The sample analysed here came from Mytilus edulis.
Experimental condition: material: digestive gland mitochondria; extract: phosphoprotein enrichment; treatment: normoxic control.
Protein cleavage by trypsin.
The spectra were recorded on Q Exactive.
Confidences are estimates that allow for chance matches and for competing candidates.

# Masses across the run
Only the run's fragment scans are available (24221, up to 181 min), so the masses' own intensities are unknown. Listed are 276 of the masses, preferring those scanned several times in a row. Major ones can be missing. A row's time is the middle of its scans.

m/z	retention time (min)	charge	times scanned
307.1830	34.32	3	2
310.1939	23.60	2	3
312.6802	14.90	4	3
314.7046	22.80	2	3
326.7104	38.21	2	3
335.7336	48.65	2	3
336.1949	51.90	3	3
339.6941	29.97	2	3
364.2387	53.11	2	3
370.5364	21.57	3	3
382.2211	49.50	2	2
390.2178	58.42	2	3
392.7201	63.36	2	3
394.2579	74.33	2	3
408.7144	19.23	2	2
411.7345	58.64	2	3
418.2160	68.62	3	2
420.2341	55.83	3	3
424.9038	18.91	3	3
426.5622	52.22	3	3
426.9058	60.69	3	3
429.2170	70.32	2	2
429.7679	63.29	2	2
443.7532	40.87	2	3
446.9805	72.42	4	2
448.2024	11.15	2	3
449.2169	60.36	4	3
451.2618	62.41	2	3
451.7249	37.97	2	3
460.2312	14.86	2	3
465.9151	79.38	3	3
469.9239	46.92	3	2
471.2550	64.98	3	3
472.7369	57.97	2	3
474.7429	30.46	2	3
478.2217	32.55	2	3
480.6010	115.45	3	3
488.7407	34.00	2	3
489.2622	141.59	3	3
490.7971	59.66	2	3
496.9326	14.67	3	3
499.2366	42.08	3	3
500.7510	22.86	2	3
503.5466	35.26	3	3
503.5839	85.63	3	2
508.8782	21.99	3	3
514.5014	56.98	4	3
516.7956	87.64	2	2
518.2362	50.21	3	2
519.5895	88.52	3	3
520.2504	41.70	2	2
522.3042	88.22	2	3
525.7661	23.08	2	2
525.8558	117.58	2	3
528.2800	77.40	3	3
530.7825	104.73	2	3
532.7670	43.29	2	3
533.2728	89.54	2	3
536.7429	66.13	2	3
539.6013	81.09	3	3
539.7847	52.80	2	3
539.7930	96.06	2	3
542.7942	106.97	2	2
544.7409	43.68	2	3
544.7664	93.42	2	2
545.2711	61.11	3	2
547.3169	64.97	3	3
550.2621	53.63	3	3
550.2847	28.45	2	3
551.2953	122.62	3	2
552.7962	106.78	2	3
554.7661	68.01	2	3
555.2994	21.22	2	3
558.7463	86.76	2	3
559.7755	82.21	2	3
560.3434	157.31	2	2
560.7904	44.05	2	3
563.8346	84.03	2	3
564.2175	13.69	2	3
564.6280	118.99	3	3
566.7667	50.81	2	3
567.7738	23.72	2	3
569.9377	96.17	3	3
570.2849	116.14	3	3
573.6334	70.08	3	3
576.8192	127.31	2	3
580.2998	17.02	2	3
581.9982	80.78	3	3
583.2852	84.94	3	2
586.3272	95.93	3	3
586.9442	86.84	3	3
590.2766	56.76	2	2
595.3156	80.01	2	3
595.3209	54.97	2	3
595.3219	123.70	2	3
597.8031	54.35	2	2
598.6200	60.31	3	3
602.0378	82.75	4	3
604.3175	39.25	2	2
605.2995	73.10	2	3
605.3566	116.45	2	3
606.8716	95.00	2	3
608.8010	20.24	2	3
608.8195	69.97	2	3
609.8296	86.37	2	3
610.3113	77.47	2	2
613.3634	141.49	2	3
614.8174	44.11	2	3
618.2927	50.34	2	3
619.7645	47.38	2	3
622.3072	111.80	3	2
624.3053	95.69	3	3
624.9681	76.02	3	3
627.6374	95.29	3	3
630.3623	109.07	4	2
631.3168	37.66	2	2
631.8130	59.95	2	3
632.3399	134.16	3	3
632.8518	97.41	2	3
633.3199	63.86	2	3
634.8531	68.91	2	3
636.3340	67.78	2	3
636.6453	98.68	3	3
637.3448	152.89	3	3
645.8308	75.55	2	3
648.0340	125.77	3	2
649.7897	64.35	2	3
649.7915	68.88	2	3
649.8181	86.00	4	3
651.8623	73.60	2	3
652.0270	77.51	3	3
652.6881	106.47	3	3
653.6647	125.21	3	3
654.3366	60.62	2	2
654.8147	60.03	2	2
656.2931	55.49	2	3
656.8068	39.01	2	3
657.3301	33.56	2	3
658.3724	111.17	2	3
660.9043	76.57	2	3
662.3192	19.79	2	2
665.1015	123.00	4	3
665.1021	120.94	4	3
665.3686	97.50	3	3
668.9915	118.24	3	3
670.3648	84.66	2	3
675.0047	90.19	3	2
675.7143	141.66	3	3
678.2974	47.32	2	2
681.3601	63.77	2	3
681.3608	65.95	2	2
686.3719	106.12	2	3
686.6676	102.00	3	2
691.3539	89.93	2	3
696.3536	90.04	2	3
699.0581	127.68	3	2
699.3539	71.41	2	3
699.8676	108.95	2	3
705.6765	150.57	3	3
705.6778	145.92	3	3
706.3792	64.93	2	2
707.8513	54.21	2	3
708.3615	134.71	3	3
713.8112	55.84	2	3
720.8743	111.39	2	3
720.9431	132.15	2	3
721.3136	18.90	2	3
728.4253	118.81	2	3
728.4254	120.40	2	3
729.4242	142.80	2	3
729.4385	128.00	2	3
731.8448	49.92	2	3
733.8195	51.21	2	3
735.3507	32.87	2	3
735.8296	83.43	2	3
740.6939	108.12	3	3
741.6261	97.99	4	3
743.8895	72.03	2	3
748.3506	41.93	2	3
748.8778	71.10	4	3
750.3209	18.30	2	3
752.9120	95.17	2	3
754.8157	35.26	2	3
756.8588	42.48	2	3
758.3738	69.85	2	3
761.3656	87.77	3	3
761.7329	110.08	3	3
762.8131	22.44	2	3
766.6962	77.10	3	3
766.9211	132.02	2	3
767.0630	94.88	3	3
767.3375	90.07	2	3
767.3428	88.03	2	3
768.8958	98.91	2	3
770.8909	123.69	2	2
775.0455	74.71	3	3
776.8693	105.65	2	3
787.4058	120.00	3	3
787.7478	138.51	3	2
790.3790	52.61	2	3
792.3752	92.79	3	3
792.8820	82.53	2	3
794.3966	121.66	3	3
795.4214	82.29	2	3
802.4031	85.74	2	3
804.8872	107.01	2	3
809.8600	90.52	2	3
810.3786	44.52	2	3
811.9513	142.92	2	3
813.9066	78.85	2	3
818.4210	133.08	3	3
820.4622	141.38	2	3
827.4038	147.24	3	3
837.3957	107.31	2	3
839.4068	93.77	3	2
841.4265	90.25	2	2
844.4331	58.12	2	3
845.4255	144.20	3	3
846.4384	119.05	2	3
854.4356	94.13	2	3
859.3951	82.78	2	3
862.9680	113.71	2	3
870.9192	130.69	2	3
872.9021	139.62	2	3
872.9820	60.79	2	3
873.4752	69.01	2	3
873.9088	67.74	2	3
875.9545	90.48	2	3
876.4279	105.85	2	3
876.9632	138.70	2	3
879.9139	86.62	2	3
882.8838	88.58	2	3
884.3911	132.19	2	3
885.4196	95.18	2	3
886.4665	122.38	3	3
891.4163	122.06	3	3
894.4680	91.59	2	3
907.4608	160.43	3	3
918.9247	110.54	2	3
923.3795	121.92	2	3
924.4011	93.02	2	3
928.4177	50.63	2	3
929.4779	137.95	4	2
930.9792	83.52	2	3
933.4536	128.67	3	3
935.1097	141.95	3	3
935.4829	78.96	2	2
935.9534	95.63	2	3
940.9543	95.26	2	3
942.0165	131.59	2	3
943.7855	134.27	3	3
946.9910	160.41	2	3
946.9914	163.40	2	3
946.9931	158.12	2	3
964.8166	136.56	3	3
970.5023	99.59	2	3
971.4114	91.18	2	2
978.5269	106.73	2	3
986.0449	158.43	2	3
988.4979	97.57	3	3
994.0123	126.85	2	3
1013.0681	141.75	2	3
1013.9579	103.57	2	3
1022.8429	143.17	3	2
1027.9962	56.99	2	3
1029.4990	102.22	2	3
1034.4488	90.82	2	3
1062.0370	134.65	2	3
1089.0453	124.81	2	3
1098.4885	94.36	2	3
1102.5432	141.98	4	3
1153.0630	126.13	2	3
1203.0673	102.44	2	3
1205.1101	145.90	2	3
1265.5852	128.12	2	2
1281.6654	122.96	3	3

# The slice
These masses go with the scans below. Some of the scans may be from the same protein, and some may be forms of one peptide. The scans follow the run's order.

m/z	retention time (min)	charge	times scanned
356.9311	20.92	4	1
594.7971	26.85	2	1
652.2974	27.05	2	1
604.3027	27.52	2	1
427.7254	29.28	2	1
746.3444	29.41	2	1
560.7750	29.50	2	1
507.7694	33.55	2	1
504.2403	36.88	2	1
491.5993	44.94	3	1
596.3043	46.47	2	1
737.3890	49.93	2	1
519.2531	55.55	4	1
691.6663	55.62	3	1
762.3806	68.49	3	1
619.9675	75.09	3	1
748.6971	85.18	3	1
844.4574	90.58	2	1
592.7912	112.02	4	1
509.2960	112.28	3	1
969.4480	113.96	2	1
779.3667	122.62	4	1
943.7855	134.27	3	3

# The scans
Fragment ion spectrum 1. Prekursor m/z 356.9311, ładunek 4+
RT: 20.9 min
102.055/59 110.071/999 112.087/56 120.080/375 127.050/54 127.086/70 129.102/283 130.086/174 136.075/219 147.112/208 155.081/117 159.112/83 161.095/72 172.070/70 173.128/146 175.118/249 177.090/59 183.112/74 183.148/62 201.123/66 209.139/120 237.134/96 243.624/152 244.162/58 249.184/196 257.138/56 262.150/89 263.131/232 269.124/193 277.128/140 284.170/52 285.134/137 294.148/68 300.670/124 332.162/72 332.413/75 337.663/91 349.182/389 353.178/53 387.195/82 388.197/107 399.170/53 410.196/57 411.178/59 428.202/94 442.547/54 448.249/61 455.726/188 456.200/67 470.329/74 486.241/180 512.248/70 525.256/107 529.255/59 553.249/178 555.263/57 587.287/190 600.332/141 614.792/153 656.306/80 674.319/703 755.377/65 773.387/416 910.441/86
Explained peaks:
| m/z | ion |
|---|---|
| 175.118 | y1 +R |
| 262.150 | y2 +S |
| 349.182 | y3 +S |
| 486.241 | y4 +H |
| 243.624 | y4²⁺ |
| 587.287 | y5 +T |
| 294.148 | y5²⁺ |
| 674.319 | y6 +S |
| 337.663 | y6²⁺ |
| 773.387 | y7 +V |
| 387.195 | y7²⁺ |
| 910.441 | y8 +H |
| 455.726 | y8²⁺ |
| 529.255 | y9²⁺ +F |
| 353.178 | y9³⁺ |
| 614.792 | y11²⁺ +GN |
| 410.196 | y11³⁺ |
| 442.547 | y12³⁺ +P |
| 332.162 | y12⁴⁺ |
| 656.306 | y6-H2O |
| 755.377 | y7-H2O |
| 127.086 | PG-CO internal |
| 155.081 | PG internal |
| 172.070 | GN internal |
| 209.139 | HV-CO internal |
| 237.134 | HV internal |
| 257.138 | FH-CO internal |
| 269.124 | PGN internal |
| 285.134 | FH internal |
| 456.200 | GNFH internal |
| 553.249 | PGNFH internal |
| 110.071 | imm(H) |
| 112.087 | imm(R-NH3) |
| 120.080 | imm(F) |
| 332.413 | y12⁴⁺ iso1 |
Top candidate: VPGNFHVSTHSSR (near certain)
Protein: ERGIC1 (MEDL_16667, A0A8S3QZH7)

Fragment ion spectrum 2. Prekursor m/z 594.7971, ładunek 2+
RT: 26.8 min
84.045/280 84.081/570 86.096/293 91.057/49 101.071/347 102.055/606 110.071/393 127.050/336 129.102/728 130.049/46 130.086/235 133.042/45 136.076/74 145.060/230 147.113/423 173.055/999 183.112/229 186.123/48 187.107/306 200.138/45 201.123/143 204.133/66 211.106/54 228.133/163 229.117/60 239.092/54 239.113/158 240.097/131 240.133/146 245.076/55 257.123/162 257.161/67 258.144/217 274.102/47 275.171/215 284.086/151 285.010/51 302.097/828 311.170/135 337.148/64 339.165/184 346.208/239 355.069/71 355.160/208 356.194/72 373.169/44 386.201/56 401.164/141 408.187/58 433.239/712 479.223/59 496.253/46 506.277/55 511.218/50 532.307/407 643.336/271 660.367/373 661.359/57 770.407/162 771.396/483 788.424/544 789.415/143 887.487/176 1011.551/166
Explained peaks:
| m/z | ion |
|---|---|
| 147.113 | y1 +K |
| 275.171 | y2 +Q |
| 346.208 | y3 +A |
| 433.239 | y4 +S |
| 532.307 | y5 +V |
| 660.367 | y6 +Q |
| 788.424 | y7 +Q |
| 887.487 | y8 +V |
| 173.055 | b2 +GD |
| 302.097 | b3 +E |
| 401.164 | b4 +V |
| 129.102 | y1-H2O |
| 130.086 | y1-NH3 |
| 257.161 | y2-H2O |
| 258.144 | y2-NH3 |
| 643.336 | y6-NH3 |
| 770.407 | y7-H2O |
| 771.396 | y7-NH3 |
| 386.201 | y7-NH3²⁺ |
| 284.086 | b3-H2O |
| 511.218 | b5-H2O |
| 145.060 | a2 |
| 274.102 | a3 |
| 373.169 | a4 |
| 187.107 | VS internal |
| 200.138 | VQ-CO internal |
| 201.123 | EV-CO internal |
| 211.106 | EV-H2O internal |
| 228.133 | VQ internal |
| 229.117 | EV internal |
| 245.076 | DE internal |
| 257.123 | QQ internal |
| 356.194 | VQQ internal |
| 84.045 | imm(E-H2O) |
| 84.081 | imm(K-NH3) |
| 101.071 | imm(Q) |
| 102.055 | imm(E) |
Top candidate: GDEVQQVSAQK (near certain)
Protein: SRGAP (MEDL_34424, A0A8S3SW40)

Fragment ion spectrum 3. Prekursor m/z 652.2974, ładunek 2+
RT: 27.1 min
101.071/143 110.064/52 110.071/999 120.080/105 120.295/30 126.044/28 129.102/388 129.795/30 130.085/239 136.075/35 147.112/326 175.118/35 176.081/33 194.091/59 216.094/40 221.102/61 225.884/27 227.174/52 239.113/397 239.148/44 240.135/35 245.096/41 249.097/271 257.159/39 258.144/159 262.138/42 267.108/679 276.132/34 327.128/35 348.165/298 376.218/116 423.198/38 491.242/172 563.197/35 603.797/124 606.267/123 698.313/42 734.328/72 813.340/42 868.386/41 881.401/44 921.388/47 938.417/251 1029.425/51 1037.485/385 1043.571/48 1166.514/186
Explained peaks:
| m/z | ion |
|---|---|
| 147.112 | y1 +K |
| 376.218 | y3 +TQ |
| 491.242 | y4 +D |
| 606.267 | y5 +D |
| 734.328 | y6 +Q |
| 881.401 | y7 +F |
| 938.417 | y8 +G |
| 1037.485 | y9 +V |
| 1166.514 | y10 +E |
| 267.108 | b2 +HE |
| 423.198 | b4 +VG |
| 698.313 | b6 +FQ |
| 813.340 | b7 +D |
| 1029.425 | b9 +DT |
| 129.102 | y1-H2O |
| 130.085 | y1-NH3 |
| 257.159 | y2-H2O |
| 258.144 | y2-NH3 |
| 921.388 | y8-NH3 |
| 249.097 | b2-H2O |
| 348.165 | b3-H2O |
| 239.113 | a2 |
| 276.132 | FQ internal |
| 101.071 | imm(Q) |
| 110.071 | imm(H) |
| 120.080 | imm(F) |
Top candidate: HEVGFQDDTQK (near certain)
Protein: ERGIC1 (MEDL_16667, A0A8S3QZH7)

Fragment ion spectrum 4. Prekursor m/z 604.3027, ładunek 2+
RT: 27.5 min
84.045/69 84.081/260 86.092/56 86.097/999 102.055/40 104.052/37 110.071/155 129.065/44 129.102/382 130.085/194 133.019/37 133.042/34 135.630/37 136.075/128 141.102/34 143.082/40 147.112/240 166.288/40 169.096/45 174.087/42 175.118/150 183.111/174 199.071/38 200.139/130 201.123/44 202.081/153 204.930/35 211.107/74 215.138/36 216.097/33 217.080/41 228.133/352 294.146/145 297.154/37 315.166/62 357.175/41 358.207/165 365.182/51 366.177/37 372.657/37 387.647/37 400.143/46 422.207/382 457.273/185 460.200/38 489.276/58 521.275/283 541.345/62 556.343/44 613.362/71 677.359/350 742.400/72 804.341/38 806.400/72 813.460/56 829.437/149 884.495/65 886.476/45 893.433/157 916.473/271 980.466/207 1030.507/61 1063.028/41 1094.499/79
Explained peaks:
| m/z | ion |
|---|---|
| 147.112 | y1 +K |
| 294.146 | y2 +M[Oxidation] |
| 365.182 | y3 +A |
| 422.207 | y4 +G |
| 521.275 | y5 +V |
| 677.359 | y7 +GV |
| 806.400 | y8 +E |
| 893.433 | y9 +S |
| 980.466 | y10 +S |
| 1094.499 | y11 +N |
| 228.133 | b2 +IN |
| 315.166 | b3 +S |
| 129.102 | y1-H2O |
| 130.085 | y1-NH3 |
| 358.207 | y4-CH4SO |
| 457.273 | y5-CH4SO |
| 556.343 | y6-CH4SO |
| 613.362 | y7-CH4SO |
| 742.400 | y8-CH4SO |
| 829.437 | y9-CH4SO |
| 916.473 | y10-CH4SO |
| 1030.507 | y11-CH4SO |
| 211.107 | b2-NH3 |
| 297.154 | b3-H2O |
| 200.139 | a2 |
| 129.065 | GA internal |
| 174.087 | NS-CO internal |
| 199.071 | SE-H2O internal |
| 202.081 | NS internal |
| 217.080 | SE internal |
| 84.045 | imm(E-H2O) |
| 84.081 | imm(K-NH3) |
| 86.097 | imm(L/I) |
| 102.055 | imm(E) |
| 104.052 | imm(M) |
Top candidate: INSSEGVVGAM[Oxidation]K (near certain)
Protein: Eukaryotic translation initiation factor 5 (MEDL_11671, A0A8S3QMP5)

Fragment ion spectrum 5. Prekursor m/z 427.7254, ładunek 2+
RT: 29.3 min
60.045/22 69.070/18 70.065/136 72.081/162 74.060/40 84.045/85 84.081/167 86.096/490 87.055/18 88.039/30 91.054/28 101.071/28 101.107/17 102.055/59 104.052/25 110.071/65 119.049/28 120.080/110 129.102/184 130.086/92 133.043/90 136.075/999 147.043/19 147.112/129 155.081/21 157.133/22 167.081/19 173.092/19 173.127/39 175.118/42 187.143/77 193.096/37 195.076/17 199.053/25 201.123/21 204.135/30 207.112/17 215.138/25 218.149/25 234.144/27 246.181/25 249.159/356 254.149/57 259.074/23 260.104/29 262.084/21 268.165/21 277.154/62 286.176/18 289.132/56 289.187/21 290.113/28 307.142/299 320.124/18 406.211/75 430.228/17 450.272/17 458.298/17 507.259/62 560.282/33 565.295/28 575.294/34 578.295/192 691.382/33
Explained peaks:
| m/z | ion |
|---|---|
| 147.112 | y1 +K |
| 307.142 | y2 +C[Carbamidomethyl] |
| 406.211 | y3 +V |
| 507.259 | y4 +T |
| 578.295 | y5 +A |
| 691.382 | y6 +L |
| 277.154 | b2 +YL |
| 129.102 | y1-H2O |
| 130.086 | y1-NH3 |
| 289.132 | y2-H2O |
| 290.113 | y2-NH3 |
| 560.282 | y5-H2O |
| 249.159 | a2 |
| 155.081 | AT-H2O internal |
| 173.092 | AT internal |
| 173.127 | TV-CO internal |
| 201.123 | TV internal |
| 260.104 | VC[Carbamidomethyl] internal |
| 268.165 | LAT-H2O internal |
| 286.176 | LAT internal |
| 72.081 | imm(V) |
| 74.060 | imm(T) |
| 84.081 | imm(K-NH3) |
| 86.096 | imm(L/I) |
| 101.107 | imm(K) |
| 133.043 | imm(C(cam)) |
| 136.075 | imm(Y) |
Top candidate: YLATVC[Carbamidomethyl]K (near certain)
Protein: Coronin (MEDL_4686, A0A8S3Q202)

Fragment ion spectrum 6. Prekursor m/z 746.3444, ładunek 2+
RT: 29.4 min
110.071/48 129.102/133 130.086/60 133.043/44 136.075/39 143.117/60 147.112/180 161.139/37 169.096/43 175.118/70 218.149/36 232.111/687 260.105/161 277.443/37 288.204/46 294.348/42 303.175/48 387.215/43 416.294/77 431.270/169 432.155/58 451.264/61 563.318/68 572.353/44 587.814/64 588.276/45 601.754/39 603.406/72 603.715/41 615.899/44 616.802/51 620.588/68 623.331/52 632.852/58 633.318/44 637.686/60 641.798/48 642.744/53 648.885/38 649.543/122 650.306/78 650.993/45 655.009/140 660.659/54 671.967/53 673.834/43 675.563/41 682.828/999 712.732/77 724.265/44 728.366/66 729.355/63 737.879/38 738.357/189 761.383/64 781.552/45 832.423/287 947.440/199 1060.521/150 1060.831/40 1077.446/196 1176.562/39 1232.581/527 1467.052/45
Explained peaks:
| m/z | ion |
|---|---|
| 175.118 | y1 +R |
| 303.175 | y2 +Q |
| 431.270 | y3 +K |
| 633.318 | y5 +SD |
| 761.383 | y6 +Q |
| 832.423 | y7 +A |
| 947.440 | y8 +D |
| 1060.521 | y9 +L |
| 588.276 | y10²⁺ +D |
| 1232.581 | y11 +G |
| 616.802 | y11²⁺ |
| 260.105 | b2 +C[Carbamidomethyl]V |
| 432.155 | b4 +GD |
| 133.043 | a1 |
| 232.111 | a2 |
Top candidate: C[Carbamidomethyl]VGDLDAQSDKQR (near certain)
Protein: SRGAP (MEDL_34424, A0A8S3SW40)

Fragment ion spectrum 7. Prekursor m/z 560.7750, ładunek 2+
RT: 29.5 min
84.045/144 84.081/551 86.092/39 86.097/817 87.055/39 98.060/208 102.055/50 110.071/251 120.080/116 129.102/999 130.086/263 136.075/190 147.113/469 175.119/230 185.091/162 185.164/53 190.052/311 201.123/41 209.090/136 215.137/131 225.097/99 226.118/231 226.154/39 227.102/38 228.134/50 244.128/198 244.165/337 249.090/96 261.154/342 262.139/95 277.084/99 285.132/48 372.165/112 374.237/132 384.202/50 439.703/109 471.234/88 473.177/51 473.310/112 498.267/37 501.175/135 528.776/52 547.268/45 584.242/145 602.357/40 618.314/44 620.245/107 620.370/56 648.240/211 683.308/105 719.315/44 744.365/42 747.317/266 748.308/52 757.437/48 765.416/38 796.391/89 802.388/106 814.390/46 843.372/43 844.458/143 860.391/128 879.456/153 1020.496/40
Explained peaks:
| m/z | ion |
|---|---|
| 147.113 | y1 +K |
| 261.154 | y2 +N |
| 374.237 | y3 +I |
| 473.310 | y4 +V |
| 620.370 | y5 +F |
| 757.437 | y6 +H |
| 844.458 | y7 +S |
| 277.084 | b2 +M[Oxidation]E |
| 501.175 | b4 +SH |
| 648.240 | b5 +F |
| 747.317 | b6 +V |
| 860.391 | b7 +I |
| 129.102 | y1-H2O |
| 130.086 | y1-NH3 |
| 244.128 | y2-NH3 |
| 584.242 | b5-CH4SO |
| 683.308 | b6-CH4SO |
| 796.391 | b7-CH4SO |
| 249.090 | a2 |
| 473.177 | a4 |
| 620.245 | a5 |
| 719.315 | a6 |
| 528.776 | prec-CH4SO²⁺ |
| 372.165 | SHF internal |
| 384.202 | HFV internal |
| 471.234 | SHFV internal |
| 84.045 | imm(E-H2O) |
| 84.081 | imm(K-NH3) |
| 86.097 | imm(L/I) |
| 87.055 | imm(N) |
| 102.055 | imm(E) |
| 110.071 | imm(H) |
| 120.080 | imm(F) |
Top candidate: M[Oxidation]ESHFVINK (near certain)
Protein: ERGIC1 (MEDL_16667, A0A8S3QZH7)

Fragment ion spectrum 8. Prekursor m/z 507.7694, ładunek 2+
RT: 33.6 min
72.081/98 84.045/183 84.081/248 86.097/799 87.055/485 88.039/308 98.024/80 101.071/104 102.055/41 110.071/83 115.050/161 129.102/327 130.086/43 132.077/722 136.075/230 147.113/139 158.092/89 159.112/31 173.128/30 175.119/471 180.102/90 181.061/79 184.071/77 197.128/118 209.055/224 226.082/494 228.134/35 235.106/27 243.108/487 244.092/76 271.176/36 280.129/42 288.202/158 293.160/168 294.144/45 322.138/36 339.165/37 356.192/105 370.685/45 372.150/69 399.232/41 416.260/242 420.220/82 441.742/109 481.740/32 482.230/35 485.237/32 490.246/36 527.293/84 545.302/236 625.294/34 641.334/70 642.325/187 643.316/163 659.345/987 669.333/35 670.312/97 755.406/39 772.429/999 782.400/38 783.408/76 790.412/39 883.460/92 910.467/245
Explained peaks:
| m/z | ion |
|---|---|
| 175.119 | y1 +R |
| 288.202 | y2 +L |
| 416.260 | y3 +Q |
| 545.302 | y4 +E |
| 659.345 | y5 +N |
| 772.429 | y6 +L |
| 243.108 | b2 +NQ |
| 356.192 | b3 +L |
| 158.092 | y1-NH3 |
| 271.176 | y2-NH3 |
| 399.232 | y3-NH3 |
| 527.293 | y4-H2O |
| 641.334 | y5-H2O |
| 642.325 | y5-NH3 |
| 755.406 | y6-NH3 |
| 883.460 | y7-NH3 |
| 441.742 | y7-H2O²⁺ |
| 226.082 | b2-NH3 |
| 339.165 | b3-NH3 |
| 87.055 | a1 |
| 228.134 | LN internal |
| 244.092 | NE internal |
| 372.150 | NEQ internal |
| 485.237 | QLNE internal |
| 84.045 | imm(E-H2O) |
| 86.097 | imm(L/I) |
| 101.071 | imm(Q) |
| 102.055 | imm(E) |
Top candidate: NQLNEQLR (near certain)
Protein: SRGAP (MEDL_34424, A0A8S3SW40)

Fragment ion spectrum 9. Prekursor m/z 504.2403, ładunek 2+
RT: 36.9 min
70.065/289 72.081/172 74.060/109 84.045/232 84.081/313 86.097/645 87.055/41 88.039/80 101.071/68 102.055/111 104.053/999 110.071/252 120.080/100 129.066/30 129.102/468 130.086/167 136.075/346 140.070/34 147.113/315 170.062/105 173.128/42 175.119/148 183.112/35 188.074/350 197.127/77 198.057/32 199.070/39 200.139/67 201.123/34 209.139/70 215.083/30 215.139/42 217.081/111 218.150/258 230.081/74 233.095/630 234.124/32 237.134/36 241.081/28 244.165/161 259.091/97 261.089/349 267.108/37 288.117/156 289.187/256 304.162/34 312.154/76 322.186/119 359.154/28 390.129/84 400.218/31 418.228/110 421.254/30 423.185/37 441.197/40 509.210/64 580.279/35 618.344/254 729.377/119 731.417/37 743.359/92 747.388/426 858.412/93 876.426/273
Explained peaks:
| m/z | ion |
|---|---|
| 147.113 | y1 +K |
| 218.150 | y2 +A |
| 289.187 | y3 +A |
| 418.228 | y4 +E |
| 618.344 | y6 +LS |
| 747.388 | y7 +E |
| 876.426 | y8 +E |
| 261.089 | b2 +ME |
| 390.129 | b3 +E |
| 129.102 | y1-H2O |
| 130.086 | y1-NH3 |
| 200.139 | y2-H2O |
| 201.123 | y2-NH3 |
| 400.218 | y4-H2O |
| 729.377 | y7-H2O |
| 858.412 | y8-H2O |
| 233.095 | a2 |
| 199.070 | SE-H2O internal |
| 217.081 | SE internal |
| 241.081 | EE-H2O internal |
| 259.091 | EE internal |
| 288.117 | SEA internal |
| 359.154 | SEAA internal |
| 84.045 | imm(E-H2O) |
| 84.081 | imm(K-NH3) |
| 86.097 | imm(L/I) |
| 102.055 | imm(E) |
| 104.053 | imm(M) |
Top candidate: MEELSEAAK (near certain)
Protein: Eukaryotic translation initiation factor 5 (MEDL_11671, A0A8S3QMP5)

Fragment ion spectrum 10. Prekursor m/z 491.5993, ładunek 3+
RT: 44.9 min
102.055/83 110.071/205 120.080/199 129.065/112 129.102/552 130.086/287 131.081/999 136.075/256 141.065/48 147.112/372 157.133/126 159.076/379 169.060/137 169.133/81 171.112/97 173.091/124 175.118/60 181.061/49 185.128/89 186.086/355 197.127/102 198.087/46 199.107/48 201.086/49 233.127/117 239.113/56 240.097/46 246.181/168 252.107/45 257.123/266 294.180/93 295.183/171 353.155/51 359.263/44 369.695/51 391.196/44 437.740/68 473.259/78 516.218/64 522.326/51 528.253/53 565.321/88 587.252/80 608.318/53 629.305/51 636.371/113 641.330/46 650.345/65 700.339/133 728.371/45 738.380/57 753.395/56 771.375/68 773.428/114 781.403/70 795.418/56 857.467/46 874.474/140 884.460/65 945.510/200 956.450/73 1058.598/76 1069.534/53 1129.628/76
Explained peaks:
| m/z | ion |
|---|---|
| 147.112 | y1 +K |
| 246.181 | y2 +V |
| 359.263 | y3 +I |
| 522.326 | y4 +Y |
| 636.371 | y5 +N |
| 773.428 | y6 +H |
| 874.474 | y7 +T |
| 437.740 | y7²⁺ |
| 945.510 | y8 +A |
| 473.259 | y8²⁺ |
| 1058.598 | y9 +L |
| 1129.628 | y10 +A |
| 565.321 | y10²⁺ |
| 159.076 | b2 +SA |
| 129.102 | y1-H2O |
| 130.086 | y1-NH3 |
| 141.065 | b2-H2O |
| 198.087 | b3-H2O |
| 131.081 | a2 |
| 129.065 | AG internal |
| 157.133 | AL-CO internal |
| 173.091 | AT internal |
| 185.128 | AL internal |
| 186.086 | GQ internal |
| 239.113 | TH internal |
| 252.107 | HN internal |
| 257.123 | AGQ internal |
| 353.155 | THN internal |
| 391.196 | NYI internal |
| 516.218 | THNY internal |
| 528.253 | HNYI internal |
| 110.071 | imm(H) |
| 136.075 | imm(Y) |
Top candidate: SAGQALATHNYIVK (near certain)
Protein: ERGIC1 (MEDL_16667, A0A8S3QZH7)

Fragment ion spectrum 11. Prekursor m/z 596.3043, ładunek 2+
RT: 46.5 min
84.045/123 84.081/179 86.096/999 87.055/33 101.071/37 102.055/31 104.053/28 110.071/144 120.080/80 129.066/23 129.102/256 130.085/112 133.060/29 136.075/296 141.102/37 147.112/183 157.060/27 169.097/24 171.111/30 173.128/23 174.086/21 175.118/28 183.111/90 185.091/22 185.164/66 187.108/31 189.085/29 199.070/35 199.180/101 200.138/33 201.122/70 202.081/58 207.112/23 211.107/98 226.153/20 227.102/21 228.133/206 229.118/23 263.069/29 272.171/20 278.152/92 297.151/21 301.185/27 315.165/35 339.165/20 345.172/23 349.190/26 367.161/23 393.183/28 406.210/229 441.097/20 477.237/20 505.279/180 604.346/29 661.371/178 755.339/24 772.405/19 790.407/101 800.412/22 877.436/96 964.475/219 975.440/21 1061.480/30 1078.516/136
Against scan 4, the neutral mass is about 16.00 Da lighter. Recurring here: that scan's b2, b3 and y1. Moved by the same mass: scan 4's y2 to 278.152, y3 to 349.190, y4 to 406.210, y5 to 505.279, y7 to 661.371.
Explained peaks:
| m/z | ion |
|---|---|
| 147.112 | y1 +K |
| 278.152 | y2 +M |
| 349.190 | y3 +A |
| 406.210 | y4 +G |
| 505.279 | y5 +V |
| 604.346 | y6 +V |
| 661.371 | y7 +G |
| 790.407 | y8 +E |
| 877.436 | y9 +S |
| 964.475 | y10 +S |
| 1078.516 | y11 +N |
| 228.133 | b2 +IN |
| 315.165 | b3 +S |
| 129.102 | y1-H2O |
| 130.085 | y1-NH3 |
| 772.405 | y8-H2O |
| 1061.480 | y11-NH3 |
| 211.107 | b2-NH3 |
| 297.151 | b3-H2O |
| 200.138 | a2 |
| 101.071 | GA-CO internal |
| 129.066 | GA internal |
| 174.086 | NS-CO internal |
| 202.081 | NS internal |
| 84.045 | imm(E-H2O) |
| 84.081 | imm(K-NH3) |
| 86.096 | imm(L/I) |
| 87.055 | imm(N) |
| 102.055 | imm(E) |
| 104.053 | imm(M) |
Top candidate: INSSEGVVGAMK (near certain)
Protein: Eukaryotic translation initiation factor 5 (MEDL_11671, A0A8S3QMP5)

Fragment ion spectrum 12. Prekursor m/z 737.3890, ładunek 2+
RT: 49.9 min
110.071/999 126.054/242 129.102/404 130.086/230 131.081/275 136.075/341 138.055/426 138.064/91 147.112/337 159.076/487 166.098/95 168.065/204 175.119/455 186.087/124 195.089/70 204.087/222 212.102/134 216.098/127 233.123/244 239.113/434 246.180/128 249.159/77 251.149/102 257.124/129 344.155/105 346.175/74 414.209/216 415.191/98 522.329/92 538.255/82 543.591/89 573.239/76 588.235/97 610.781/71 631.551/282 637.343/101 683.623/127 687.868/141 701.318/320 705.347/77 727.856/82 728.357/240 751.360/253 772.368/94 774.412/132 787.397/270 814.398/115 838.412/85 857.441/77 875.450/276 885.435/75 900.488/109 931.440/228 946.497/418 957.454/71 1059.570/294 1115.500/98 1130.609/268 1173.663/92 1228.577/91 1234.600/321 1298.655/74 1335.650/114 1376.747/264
Explained peaks:
| m/z | ion |
|---|---|
| 147.112 | y1 +K |
| 246.180 | y2 +V |
| 522.329 | y4 +YI |
| 637.343 | y5 +D |
| 774.412 | y6 +H |
| 875.450 | y7 +T |
| 946.497 | y8 +A |
| 1059.570 | y9 +L |
| 1130.609 | y10 +A |
| 159.076 | b2 +SA |
| 216.098 | b3 +G |
| 344.155 | b4 +Q |
| 415.191 | b5 +A |
| 1115.500 | b11 |
| 1228.577 | b12 +I |
| 129.102 | y1-H2O |
| 130.086 | y1-NH3 |
| 857.441 | y7-H2O |
| 1298.655 | y12-NH3 |
| 131.081 | a2 |
| 186.087 | GQ internal |
| 239.113 | TH internal |
| 257.124 | AGQ internal |
| 110.071 | imm(H) |
| 136.075 | imm(Y) |
Top candidate: SAGQALATHDYIVK (near certain)
Protein: ERGIC1 (MEDL_16667, A0A8S3QZH7) (or a close relative)

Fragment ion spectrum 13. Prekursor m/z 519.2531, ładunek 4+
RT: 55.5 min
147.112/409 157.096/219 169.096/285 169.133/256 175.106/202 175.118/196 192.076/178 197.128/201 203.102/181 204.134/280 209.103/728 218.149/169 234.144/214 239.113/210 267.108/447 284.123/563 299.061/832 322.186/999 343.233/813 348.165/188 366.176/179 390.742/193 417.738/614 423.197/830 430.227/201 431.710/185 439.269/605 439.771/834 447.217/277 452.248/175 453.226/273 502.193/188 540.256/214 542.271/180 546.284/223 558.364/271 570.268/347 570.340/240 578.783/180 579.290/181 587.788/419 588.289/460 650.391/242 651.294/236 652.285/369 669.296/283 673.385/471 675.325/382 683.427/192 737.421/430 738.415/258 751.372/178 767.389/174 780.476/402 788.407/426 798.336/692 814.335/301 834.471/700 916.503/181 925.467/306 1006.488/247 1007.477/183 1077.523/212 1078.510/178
Explained peaks:
| m/z | ion |
|---|---|
| 147.112 | y1 +K |
| 204.134 | y2 +G |
| 447.217 | y4 +NE |
| 546.284 | y5 +V |
| 675.325 | y6 +E |
| 788.407 | y7 +I |
| 916.503 | y8 +K |
| 267.108 | b2 +HE |
| 366.176 | b3 +V |
| 423.197 | b4 +G |
| 570.268 | b5 +F |
| 348.165 | b3-H2O |
| 239.113 | a2 |
| 542.271 | a5 |
Top candidate: HEVGFQDDTQKIEVNEGK selected as M+1 (very likely)
Protein: ERGIC1 (MEDL_16667, A0A8S3QZH7)

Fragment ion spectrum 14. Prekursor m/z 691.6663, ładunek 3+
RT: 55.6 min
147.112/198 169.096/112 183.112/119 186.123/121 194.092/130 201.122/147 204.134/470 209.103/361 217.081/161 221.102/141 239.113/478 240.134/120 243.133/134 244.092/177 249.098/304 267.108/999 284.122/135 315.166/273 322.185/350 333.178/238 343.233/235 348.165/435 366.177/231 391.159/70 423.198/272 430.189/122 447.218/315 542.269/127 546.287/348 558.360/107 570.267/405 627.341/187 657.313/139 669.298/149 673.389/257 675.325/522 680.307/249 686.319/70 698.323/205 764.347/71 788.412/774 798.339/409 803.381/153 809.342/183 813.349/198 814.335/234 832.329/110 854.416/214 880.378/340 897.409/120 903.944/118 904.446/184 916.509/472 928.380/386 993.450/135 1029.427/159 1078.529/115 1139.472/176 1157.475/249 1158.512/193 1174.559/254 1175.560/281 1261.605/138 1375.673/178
Against scan 3, the neutral mass is about 769.40 Da heavier. The peaks in common include that scan's b2, b4, b6, b7, b9 and y1. Shifted by that mass: scan 3's y5 to 1375.673 (y12 here).
Explained peaks:
| m/z | ion |
|---|---|
| 147.112 | y1 +K |
| 204.134 | y2 +G |
| 333.178 | y3 +E |
| 447.218 | y4 +N |
| 546.287 | y5 +V |
| 675.325 | y6 +E |
| 788.412 | y7 +I |
| 916.509 | y8 +K |
| 1375.673 | y12 |
| 854.416 | y15²⁺ +GFQ |
| 903.944 | y16²⁺ +V |
| 267.108 | b2 +HE |
| 366.177 | b3 +V |
| 423.198 | b4 +G |
| 570.267 | b5 +F |
| 698.323 | b6 +Q |
| 813.349 | b7 +D |
| 928.380 | b8 +D |
| 1029.427 | b9 +T |
| 1157.475 | b10 +Q |
| 764.347 | b13²⁺ +KIE |
| 186.123 | y2-H2O |
| 315.166 | y3-H2O |
| 430.189 | y4-NH3 |
| 657.313 | y6-H2O |
| 249.098 | b2-H2O |
| 348.165 | b3-H2O |
| 680.307 | b6-H2O |
| 1139.472 | b10-H2O |
| 239.113 | a2 |
| 542.269 | a5 |
| 217.081 | DT internal |
| 243.133 | IE internal |
| 244.092 | QD internal |
| 391.159 | FQD internal |
| 904.446 | y16²⁺ iso1 |
Top candidate: HEVGFQDDTQKIEVNEGK (near certain)
Protein: ERGIC1 (MEDL_16667, A0A8S3QZH7)

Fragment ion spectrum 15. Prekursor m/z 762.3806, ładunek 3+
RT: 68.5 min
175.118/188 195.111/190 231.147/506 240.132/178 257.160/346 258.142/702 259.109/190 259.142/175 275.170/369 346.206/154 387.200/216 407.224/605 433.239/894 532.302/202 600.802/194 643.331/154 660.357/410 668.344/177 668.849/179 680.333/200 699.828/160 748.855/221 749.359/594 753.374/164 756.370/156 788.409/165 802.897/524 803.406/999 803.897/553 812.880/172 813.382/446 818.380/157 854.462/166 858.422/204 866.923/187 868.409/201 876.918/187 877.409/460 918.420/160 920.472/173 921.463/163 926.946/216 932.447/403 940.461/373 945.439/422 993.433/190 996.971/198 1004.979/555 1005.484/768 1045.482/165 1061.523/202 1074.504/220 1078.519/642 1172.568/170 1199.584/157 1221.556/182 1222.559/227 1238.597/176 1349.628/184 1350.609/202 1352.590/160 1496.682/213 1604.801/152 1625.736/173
Explained peaks:
| m/z | ion |
|---|---|
| 275.170 | y2 +QK |
| 346.206 | y3 +A |
| 433.239 | y4 +S |
| 532.302 | y5 +V |
| 660.357 | y6 +Q |
| 788.409 | y7 +Q |
| 1604.801 | y14 |
| 802.897 | y14²⁺ |
| 866.923 | y15²⁺ +Q |
| 1004.979 | y17²⁺ +EF |
| 1078.519 | y18²⁺ +F |
| 680.333 | b5 |
| 940.461 | b7 +PY |
| 1496.682 | b12 |
| 748.855 | b12²⁺ |
| 812.880 | b13²⁺ +Q |
| 876.918 | b14²⁺ +Q |
| 1005.484 | b17²⁺ +VSA |
| 257.160 | y2-H2O |
| 258.142 | y2-NH3 |
| 643.331 | y6-NH3 |
| 858.422 | y15-NH3²⁺ |
| 259.142 | b2-NH3 |
| 387.200 | b3-H2O |
| 803.897 | b13-H2O²⁺ |
| 868.409 | b14-NH3²⁺ |
| 996.971 | b17-NH3²⁺ |
| 756.370 | prec-NH3³⁺ |
| 749.359 | b12²⁺ iso1 |
| 803.406 | y14²⁺ iso1 |
| 813.382 | b13²⁺ iso1 |
Top candidate: KFEFQPYRGDEVQQVSAQK selected as M+1 (near certain)
Protein: SRGAP (MEDL_34424, A0A8S3SW40)

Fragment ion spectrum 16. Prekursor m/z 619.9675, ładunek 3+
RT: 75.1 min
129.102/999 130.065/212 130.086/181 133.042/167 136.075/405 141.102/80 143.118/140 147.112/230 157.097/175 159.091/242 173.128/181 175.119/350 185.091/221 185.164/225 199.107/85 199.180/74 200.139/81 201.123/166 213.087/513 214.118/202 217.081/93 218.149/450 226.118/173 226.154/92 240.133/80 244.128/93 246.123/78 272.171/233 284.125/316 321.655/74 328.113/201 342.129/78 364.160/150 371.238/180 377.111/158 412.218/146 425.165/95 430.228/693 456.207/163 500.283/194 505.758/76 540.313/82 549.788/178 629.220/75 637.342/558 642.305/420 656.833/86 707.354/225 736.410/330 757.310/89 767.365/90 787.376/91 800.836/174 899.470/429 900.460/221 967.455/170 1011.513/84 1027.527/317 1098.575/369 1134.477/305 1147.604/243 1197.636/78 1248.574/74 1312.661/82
Explained peaks:
| m/z | ion |
|---|---|
| 175.119 | y1 +R |
| 272.171 | y2 +P |
| 371.238 | y3 +V |
| 500.283 | y4 +E |
| 637.342 | y5 +H |
| 736.410 | y6 +V |
| 899.470 | y7 +Y |
| 1027.527 | y8 +Q |
| 1098.575 | y9 +A |
| 549.788 | y9²⁺ |
| 1197.636 | y10 +V |
| 1312.661 | y11 +D |
| 656.833 | y11²⁺ |
| 707.354 | y12²⁺ +T |
| 787.376 | y13²⁺ +C[Carbamidomethyl] |
| 157.097 | b2 +VG |
| 214.118 | b3 +G |
| 505.758 | y8-NH3²⁺ |
| 129.102 | a2 |
| 217.081 | TD internal |
| 377.111 | C[Carbamidomethyl]TD internal |
| 133.042 | imm(C(cam)) |
| 136.075 | imm(Y) |
Top candidate: VGGAC[Carbamidomethyl]TDVAQYVHEVPR (near certain)
Protein: RNA helicase (MEDL_57412, A0A8S3UNF0)

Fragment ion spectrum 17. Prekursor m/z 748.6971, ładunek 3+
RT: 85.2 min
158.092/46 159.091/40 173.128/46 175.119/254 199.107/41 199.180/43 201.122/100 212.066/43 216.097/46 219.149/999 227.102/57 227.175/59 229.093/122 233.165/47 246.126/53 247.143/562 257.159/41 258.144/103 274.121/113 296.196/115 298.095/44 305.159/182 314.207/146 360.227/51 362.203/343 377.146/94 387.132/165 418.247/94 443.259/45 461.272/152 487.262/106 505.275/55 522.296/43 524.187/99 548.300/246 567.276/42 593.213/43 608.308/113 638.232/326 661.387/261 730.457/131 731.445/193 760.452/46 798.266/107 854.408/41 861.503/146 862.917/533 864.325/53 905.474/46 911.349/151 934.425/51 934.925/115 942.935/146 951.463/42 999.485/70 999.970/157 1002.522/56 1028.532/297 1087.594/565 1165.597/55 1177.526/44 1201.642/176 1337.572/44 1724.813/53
Explained peaks:
| m/z | ion |
|---|---|
| 362.203 | y3 +SQK |
| 461.272 | y4 +V |
| 548.300 | y5 +S |
| 661.387 | y6 +L |
| 760.452 | y7 +V |
| 861.503 | y8 +T |
| 1087.594 | y10 +PE |
| 1201.642 | y11 +N |
| 1724.813 | y15 |
| 862.917 | y15²⁺ |
| 942.935 | y16²⁺ +C[Carbamidomethyl] |
| 247.143 | b2 +FV |
| 360.227 | b3 +L |
| 257.159 | y2-H2O |
| 258.144 | y2-NH3 |
| 443.259 | y4-H2O |
| 487.262 | y9-NH3²⁺ |
| 854.408 | y15-NH3²⁺ |
| 934.425 | y16-NH3²⁺ |
| 219.149 | a2 |
| 173.128 | TV-CO internal |
| 199.107 | PE-CO internal |
| 201.122 | TV internal |
| 216.097 | SQ internal |
| 227.102 | PE internal |
| 246.126 | LC[Carbamidomethyl]-CO internal |
| 274.121 | LC[Carbamidomethyl] internal |
| 296.196 | TVL-H2O internal |
| 298.095 | C[Carbamidomethyl]H internal |
| 314.207 | TVL internal |
| 387.132 | C[Carbamidomethyl]PE internal |
| 638.232 | PEC[Carbamidomethyl]HN internal |
Top candidate: FVLC[Carbamidomethyl]PEC[Carbamidomethyl]HNPETVLSVSQK (near certain)
Protein: Eukaryotic translation initiation factor 5 (MEDL_11671, A0A8S3QMP5)

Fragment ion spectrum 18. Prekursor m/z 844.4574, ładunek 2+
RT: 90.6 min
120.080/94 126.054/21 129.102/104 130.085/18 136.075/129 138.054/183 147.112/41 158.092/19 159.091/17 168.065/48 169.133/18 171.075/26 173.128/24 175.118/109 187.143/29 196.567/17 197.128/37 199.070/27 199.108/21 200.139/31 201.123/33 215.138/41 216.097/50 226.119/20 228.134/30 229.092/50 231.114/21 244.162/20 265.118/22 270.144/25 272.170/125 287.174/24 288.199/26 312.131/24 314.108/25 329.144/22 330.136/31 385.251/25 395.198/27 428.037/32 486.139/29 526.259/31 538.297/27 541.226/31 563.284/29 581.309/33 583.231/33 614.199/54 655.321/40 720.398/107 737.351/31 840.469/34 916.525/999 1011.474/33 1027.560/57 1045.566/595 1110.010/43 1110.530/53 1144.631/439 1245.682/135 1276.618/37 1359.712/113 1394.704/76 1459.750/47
Explained peaks:
| m/z | ion |
|---|---|
| 175.118 | y1 +R |
| 272.170 | y2 +P |
| 385.251 | y3 +L |
| 720.398 | y6 +SFT |
| 916.525 | y8 +PV |
| 1045.566 | y9 +E |
| 1144.631 | y10 +V |
| 1245.682 | y11 +T |
| 1359.712 | y12 +N |
| 215.138 | b2 +LT |
| 158.092 | y1-NH3 |
| 1027.560 | y9-H2O |
| 197.128 | b2-H2O |
| 526.259 | b5-H2O |
| 187.143 | a2 |
| 173.128 | TV-CO internal |
| 201.123 | TV internal |
| 216.097 | TN internal |
| 229.092 | NN internal |
| 120.080 | imm(F) |
Top candidate: LTNNTVEPVSFTLPR (near certain)
Protein: Coronin (MEDL_4686, A0A8S3Q202)

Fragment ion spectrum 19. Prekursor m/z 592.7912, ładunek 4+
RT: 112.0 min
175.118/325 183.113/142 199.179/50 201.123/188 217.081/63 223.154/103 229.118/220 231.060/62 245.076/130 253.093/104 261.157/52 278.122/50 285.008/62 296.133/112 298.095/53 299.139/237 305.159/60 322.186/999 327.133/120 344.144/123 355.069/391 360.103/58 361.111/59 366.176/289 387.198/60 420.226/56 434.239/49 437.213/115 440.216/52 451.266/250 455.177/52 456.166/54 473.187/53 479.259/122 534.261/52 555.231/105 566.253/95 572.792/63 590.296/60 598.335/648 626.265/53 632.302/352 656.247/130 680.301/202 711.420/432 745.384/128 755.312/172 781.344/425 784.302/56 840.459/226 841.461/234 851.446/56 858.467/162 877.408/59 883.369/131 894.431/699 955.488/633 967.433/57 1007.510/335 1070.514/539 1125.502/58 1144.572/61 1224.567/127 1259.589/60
Explained peaks:
| m/z | ion |
|---|---|
| 175.118 | y1 +R |
| 322.186 | y2 +F |
| 437.213 | y3 +D |
| 566.253 | y4 +E |
| 680.301 | y5 +N |
| 781.344 | y6 +T |
| 894.431 | y7 +I |
| 1007.510 | y8 +I |
| 1144.572 | y9 +H |
| 572.792 | y9²⁺ |
| 1259.589 | y10 +D |
| 555.231 | b5 |
| 278.122 | b5²⁺ |
| 626.265 | b6 +A |
| 755.312 | b7 +E |
| 883.369 | b8 +Q |
| 1224.567 | b11 +LLD |
| 305.159 | y2-NH3 |
| 877.408 | y7-NH3 |
| 296.133 | SAH internal |
| 366.176 | LDH internal |
| 456.166 | SAHC[Carbamidomethyl] internal |
| 479.259 | LLDH internal |
Top candidate: VSAHC[Carbamidomethyl]AEQLLDHIITNEDFR (near certain)
Protein: PPM1B (MEDL_4561, A0A8S3Q2U8)

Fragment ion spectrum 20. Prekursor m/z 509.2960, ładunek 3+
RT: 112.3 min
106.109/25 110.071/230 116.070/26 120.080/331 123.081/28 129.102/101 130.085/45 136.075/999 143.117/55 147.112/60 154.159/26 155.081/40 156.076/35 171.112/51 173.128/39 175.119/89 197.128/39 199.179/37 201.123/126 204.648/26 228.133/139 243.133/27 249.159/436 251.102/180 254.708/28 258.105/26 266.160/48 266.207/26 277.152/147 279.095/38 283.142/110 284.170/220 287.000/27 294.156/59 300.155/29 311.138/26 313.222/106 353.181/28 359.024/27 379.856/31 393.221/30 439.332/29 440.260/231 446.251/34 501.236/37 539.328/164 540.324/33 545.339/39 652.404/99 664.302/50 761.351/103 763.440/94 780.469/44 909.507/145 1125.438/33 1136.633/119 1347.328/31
Explained peaks:
| m/z | ion |
|---|---|
| 147.112 | y1 +K |
| 284.170 | y2 +H |
| 440.260 | y4 +GV |
| 539.328 | y5 +V |
| 652.404 | y6 +L |
| 780.469 | y7 +Q |
| 909.507 | y8 +E |
| 1136.633 | y11 +GGL |
| 277.152 | b2 +YL |
| 129.102 | y1-H2O |
| 130.085 | y1-NH3 |
| 266.160 | y2-H2O |
| 763.440 | y7-NH3 |
| 446.251 | y8-H2O²⁺ |
| 249.159 | a2 |
| 143.117 | LG-CO internal |
| 171.112 | LG internal |
| 228.133 | LGG internal |
| 243.133 | LE internal |
| 258.105 | EQ internal |
| 294.156 | GVH internal |
| 300.155 | GLE internal |
| 393.221 | VGVH internal |
| 110.071 | imm(H) |
| 136.075 | imm(Y) |
Top candidate: YLLGGLEQLVGVHK (near certain)
Protein: Eukaryotic translation initiation factor 5 (MEDL_11671, A0A8S3QMP5)

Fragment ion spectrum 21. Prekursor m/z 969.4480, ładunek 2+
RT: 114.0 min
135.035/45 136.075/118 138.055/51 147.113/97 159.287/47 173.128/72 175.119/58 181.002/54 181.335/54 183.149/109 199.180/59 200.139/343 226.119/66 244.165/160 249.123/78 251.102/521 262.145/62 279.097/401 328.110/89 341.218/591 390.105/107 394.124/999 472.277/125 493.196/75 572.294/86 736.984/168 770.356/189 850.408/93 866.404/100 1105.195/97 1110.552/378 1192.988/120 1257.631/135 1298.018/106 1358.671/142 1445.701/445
Explained peaks:
| m/z | ion |
|---|---|
| 147.113 | y1 +K |
| 244.165 | y2 +P |
| 341.218 | y3 +P |
| 850.408 | y7 |
| 1110.552 | y9 +FL |
| 1257.631 | y10 +F |
| 1358.671 | y11 +T |
| 1445.701 | y12 +S |
| 279.097 | b2 +DY |
| 394.124 | b3 +D |
| 493.196 | b4 +V |
| 251.102 | a2 |
| 249.123 | TF internal |
| 136.075 | imm(Y) |
Top candidate: DYDVSTFFLEENHPPK (near certain)
Protein: SRGAP (MEDL_34424, A0A8S3SW40)

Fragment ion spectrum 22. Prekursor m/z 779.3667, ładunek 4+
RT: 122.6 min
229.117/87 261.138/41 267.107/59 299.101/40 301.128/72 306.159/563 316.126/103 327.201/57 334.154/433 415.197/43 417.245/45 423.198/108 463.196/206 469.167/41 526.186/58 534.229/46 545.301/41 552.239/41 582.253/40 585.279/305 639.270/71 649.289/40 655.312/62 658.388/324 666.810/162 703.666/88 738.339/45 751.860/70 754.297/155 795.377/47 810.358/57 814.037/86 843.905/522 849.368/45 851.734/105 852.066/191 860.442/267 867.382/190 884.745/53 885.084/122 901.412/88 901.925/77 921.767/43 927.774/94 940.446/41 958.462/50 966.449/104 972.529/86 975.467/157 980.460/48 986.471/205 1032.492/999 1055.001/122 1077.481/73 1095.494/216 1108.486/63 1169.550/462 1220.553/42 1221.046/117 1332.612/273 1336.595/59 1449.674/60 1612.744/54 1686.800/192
Explained peaks:
| m/z | ion |
|---|---|
| 417.245 | y3 +LER |
| 545.301 | y4 +Q |
| 658.388 | y5 +L |
| 860.442 | y7 +SD |
| 975.467 | y8 +D |
| 1032.492 | y9 +G |
| 1169.550 | y10 +H |
| 585.279 | y10²⁺ |
| 1332.612 | y11 +Y |
| 666.810 | y11²⁺ |
| 751.860 | y13²⁺ +GI |
| 795.377 | y14²⁺ +S |
| 1686.800 | y15 +P |
| 843.905 | y15²⁺ |
| 901.412 | y16²⁺ +D |
| 986.471 | y18²⁺ +GI |
| 1055.001 | y19²⁺ +H |
| 703.666 | y19³⁺ |
| 1220.553 | y22²⁺ +SDE |
| 814.037 | y22³⁺ |
| 851.734 | y23³⁺ +I |
| 884.745 | y24³⁺ +V |
| 927.774 | y25³⁺ +E |
| 334.154 | b2 +FW |
| 463.196 | b3 +E |
| 306.159 | a2 |
| 229.117 | EV internal |
| 267.107 | EH internal |
| 301.128 | YH internal |
| 316.126 | WE internal |
| 415.197 | WEV internal |
| 423.198 | HGID internal |
| 469.167 | SDEH internal |
| 852.066 | y23³⁺ iso1 |
| 885.084 | y24³⁺ iso1 |
| 1221.046 | y22²⁺ iso1 |
Top candidate: FWEVISDEHGIDPSGIYHGDSDLQLER (near certain)
Protein: Tubulin beta chain (MEDL_33542, A0A8S3SMY1)

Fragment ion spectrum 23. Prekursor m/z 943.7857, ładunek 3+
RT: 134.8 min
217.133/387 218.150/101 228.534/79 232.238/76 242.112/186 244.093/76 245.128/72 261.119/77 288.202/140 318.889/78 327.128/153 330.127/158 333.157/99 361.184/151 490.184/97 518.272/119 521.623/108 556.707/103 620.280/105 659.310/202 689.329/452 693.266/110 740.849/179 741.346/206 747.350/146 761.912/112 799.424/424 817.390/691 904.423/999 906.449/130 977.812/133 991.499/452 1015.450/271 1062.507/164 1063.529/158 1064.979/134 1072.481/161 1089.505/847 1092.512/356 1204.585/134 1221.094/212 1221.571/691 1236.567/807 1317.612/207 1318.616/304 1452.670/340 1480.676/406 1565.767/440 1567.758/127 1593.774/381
Explained peaks:
| m/z | ion |
|---|---|
| 218.150 | y2 +AK |
| 518.272 | y4 +NW |
| 689.329 | y6 +GN |
| 817.390 | y8 +GA |
| 904.423 | y9 +S |
| 1089.505 | y11 +GQ |
| 1236.567 | y12 +F |
| 1221.094 | y22²⁺ |
| 242.112 | b3 +SGP |
| 991.499 | b9 |
| 1317.612 | b12 +PDN |
| 659.310 | b12²⁺ |
| 1480.676 | b13 +Y |
| 740.849 | b13²⁺ |
| 1593.774 | b14 +I |
| 1015.450 | y10-NH3 |
| 1072.481 | y11-NH3 |
| 1062.507 | b20-NH3²⁺ |
| 1565.767 | a14 |
| 217.133 | PF-CO internal |
| 245.128 | PF internal |
| 327.128 | PDN internal |
| 741.346 | b13²⁺ iso1 |
| 1318.616 | b12 iso1 |
Top candidate: SGPFGELFRPDNYIFGQSGAGNNWAK (very likely)
Protein: Tubulin beta chain (MEDL_33542, A0A8S3SMY1)

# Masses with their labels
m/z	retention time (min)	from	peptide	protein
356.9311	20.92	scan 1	VPGNFHVSTHSSR	ERGIC1 (A0A8S3QZH7)
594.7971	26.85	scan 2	GDEVQQVSAQK	SRGAP (A0A8S3SW40)
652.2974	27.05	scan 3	HEVGFQDDTQK	ERGIC1 (A0A8S3QZH7)
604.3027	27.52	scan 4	INSSEGVVGAM[Oxidation]K	Eukaryotic translation initiation factor 5 (A0A8S3QMP5)
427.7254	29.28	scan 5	YLATVC[Carbamidomethyl]K	Coronin (A0A8S3Q202)
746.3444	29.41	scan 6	C[Carbamidomethyl]VGDLDAQSDKQR	SRGAP (A0A8S3SW40)
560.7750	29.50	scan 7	M[Oxidation]ESHFVINK	ERGIC1 (A0A8S3QZH7)
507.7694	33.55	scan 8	NQLNEQLR	SRGAP (A0A8S3SW40)
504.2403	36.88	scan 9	MEELSEAAK	Eukaryotic translation initiation factor 5 (A0A8S3QMP5)
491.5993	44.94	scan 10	SAGQALATHNYIVK	ERGIC1 (A0A8S3QZH7)
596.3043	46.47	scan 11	INSSEGVVGAMK	Eukaryotic translation initiation factor 5 (A0A8S3QMP5)
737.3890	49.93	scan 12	SAGQALATHDYIVK	ERGIC1 (A0A8S3QZH7) (or a close relative)
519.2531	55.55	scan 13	HEVGFQDDTQKIEVNEGK selected as M+1	ERGIC1 (A0A8S3QZH7)
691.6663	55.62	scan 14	HEVGFQDDTQKIEVNEGK	ERGIC1 (A0A8S3QZH7)
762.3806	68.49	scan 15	KFEFQPYRGDEVQQVSAQK selected as M+1	SRGAP (A0A8S3SW40)
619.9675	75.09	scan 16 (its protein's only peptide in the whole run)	VGGAC[Carbamidomethyl]TDVAQYVHEVPR	RNA helicase (A0A8S3UNF0) (rests on one peptide)
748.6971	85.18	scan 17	FVLC[Carbamidomethyl]PEC[Carbamidomethyl]HNPETVLSVSQK	Eukaryotic translation initiation factor 5 (A0A8S3QMP5)
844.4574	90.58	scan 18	LTNNTVEPVSFTLPR	Coronin (A0A8S3Q202)
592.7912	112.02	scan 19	VSAHC[Carbamidomethyl]AEQLLDHIITNEDFR	PPM1B (A0A8S3Q2U8)
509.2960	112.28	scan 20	YLLGGLEQLVGVHK	Eukaryotic translation initiation factor 5 (A0A8S3QMP5)
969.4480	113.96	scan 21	DYDVSTFFLEENHPPK	SRGAP (A0A8S3SW40)
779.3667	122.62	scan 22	FWEVISDEHGIDPSGIYHGDSDLQLER	Tubulin beta chain (A0A8S3SMY1)
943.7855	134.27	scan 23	SGPFGELFRPDNYIFGQSGAGNNWAK	Tubulin beta chain (A0A8S3SMY1)

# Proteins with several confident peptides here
- Scans 1, 3, 7, 10, 12, 13 and 14: 6 peptides of ERGIC1 (MEDL_16667, A0A8S3QZH7). These scans cover residues 95-112, 116-137 and 177-190 of its 325 residues. 1 of the peptides could also come from a close relative.
- Scans 2, 6, 8, 15 and 21: 5 peptides of SRGAP (MEDL_34424, A0A8S3SW40). These scans cover residues 11-18, 279-291, 305-323 and 369-384 of its 396 residues.
- Scans 4, 9, 11, 17 and 20: 4 peptides of Eukaryotic translation initiation factor 5 (MEDL_11671, A0A8S3QMP5). These scans cover residues 100-118, 230-238, 265-276 and 328-341 of its 440 residues.
- Scans 5 and 18: 2 peptides of Coronin (MEDL_4686, A0A8S3Q202). These scans cover residues 598-604 and 737-751 of its 861 residues.
- Scans 22 and 23: 2 peptides of Tubulin beta chain (MEDL_33542, A0A8S3SMY1). These scans cover residues 20-46 and 78-103 of its 447 residues.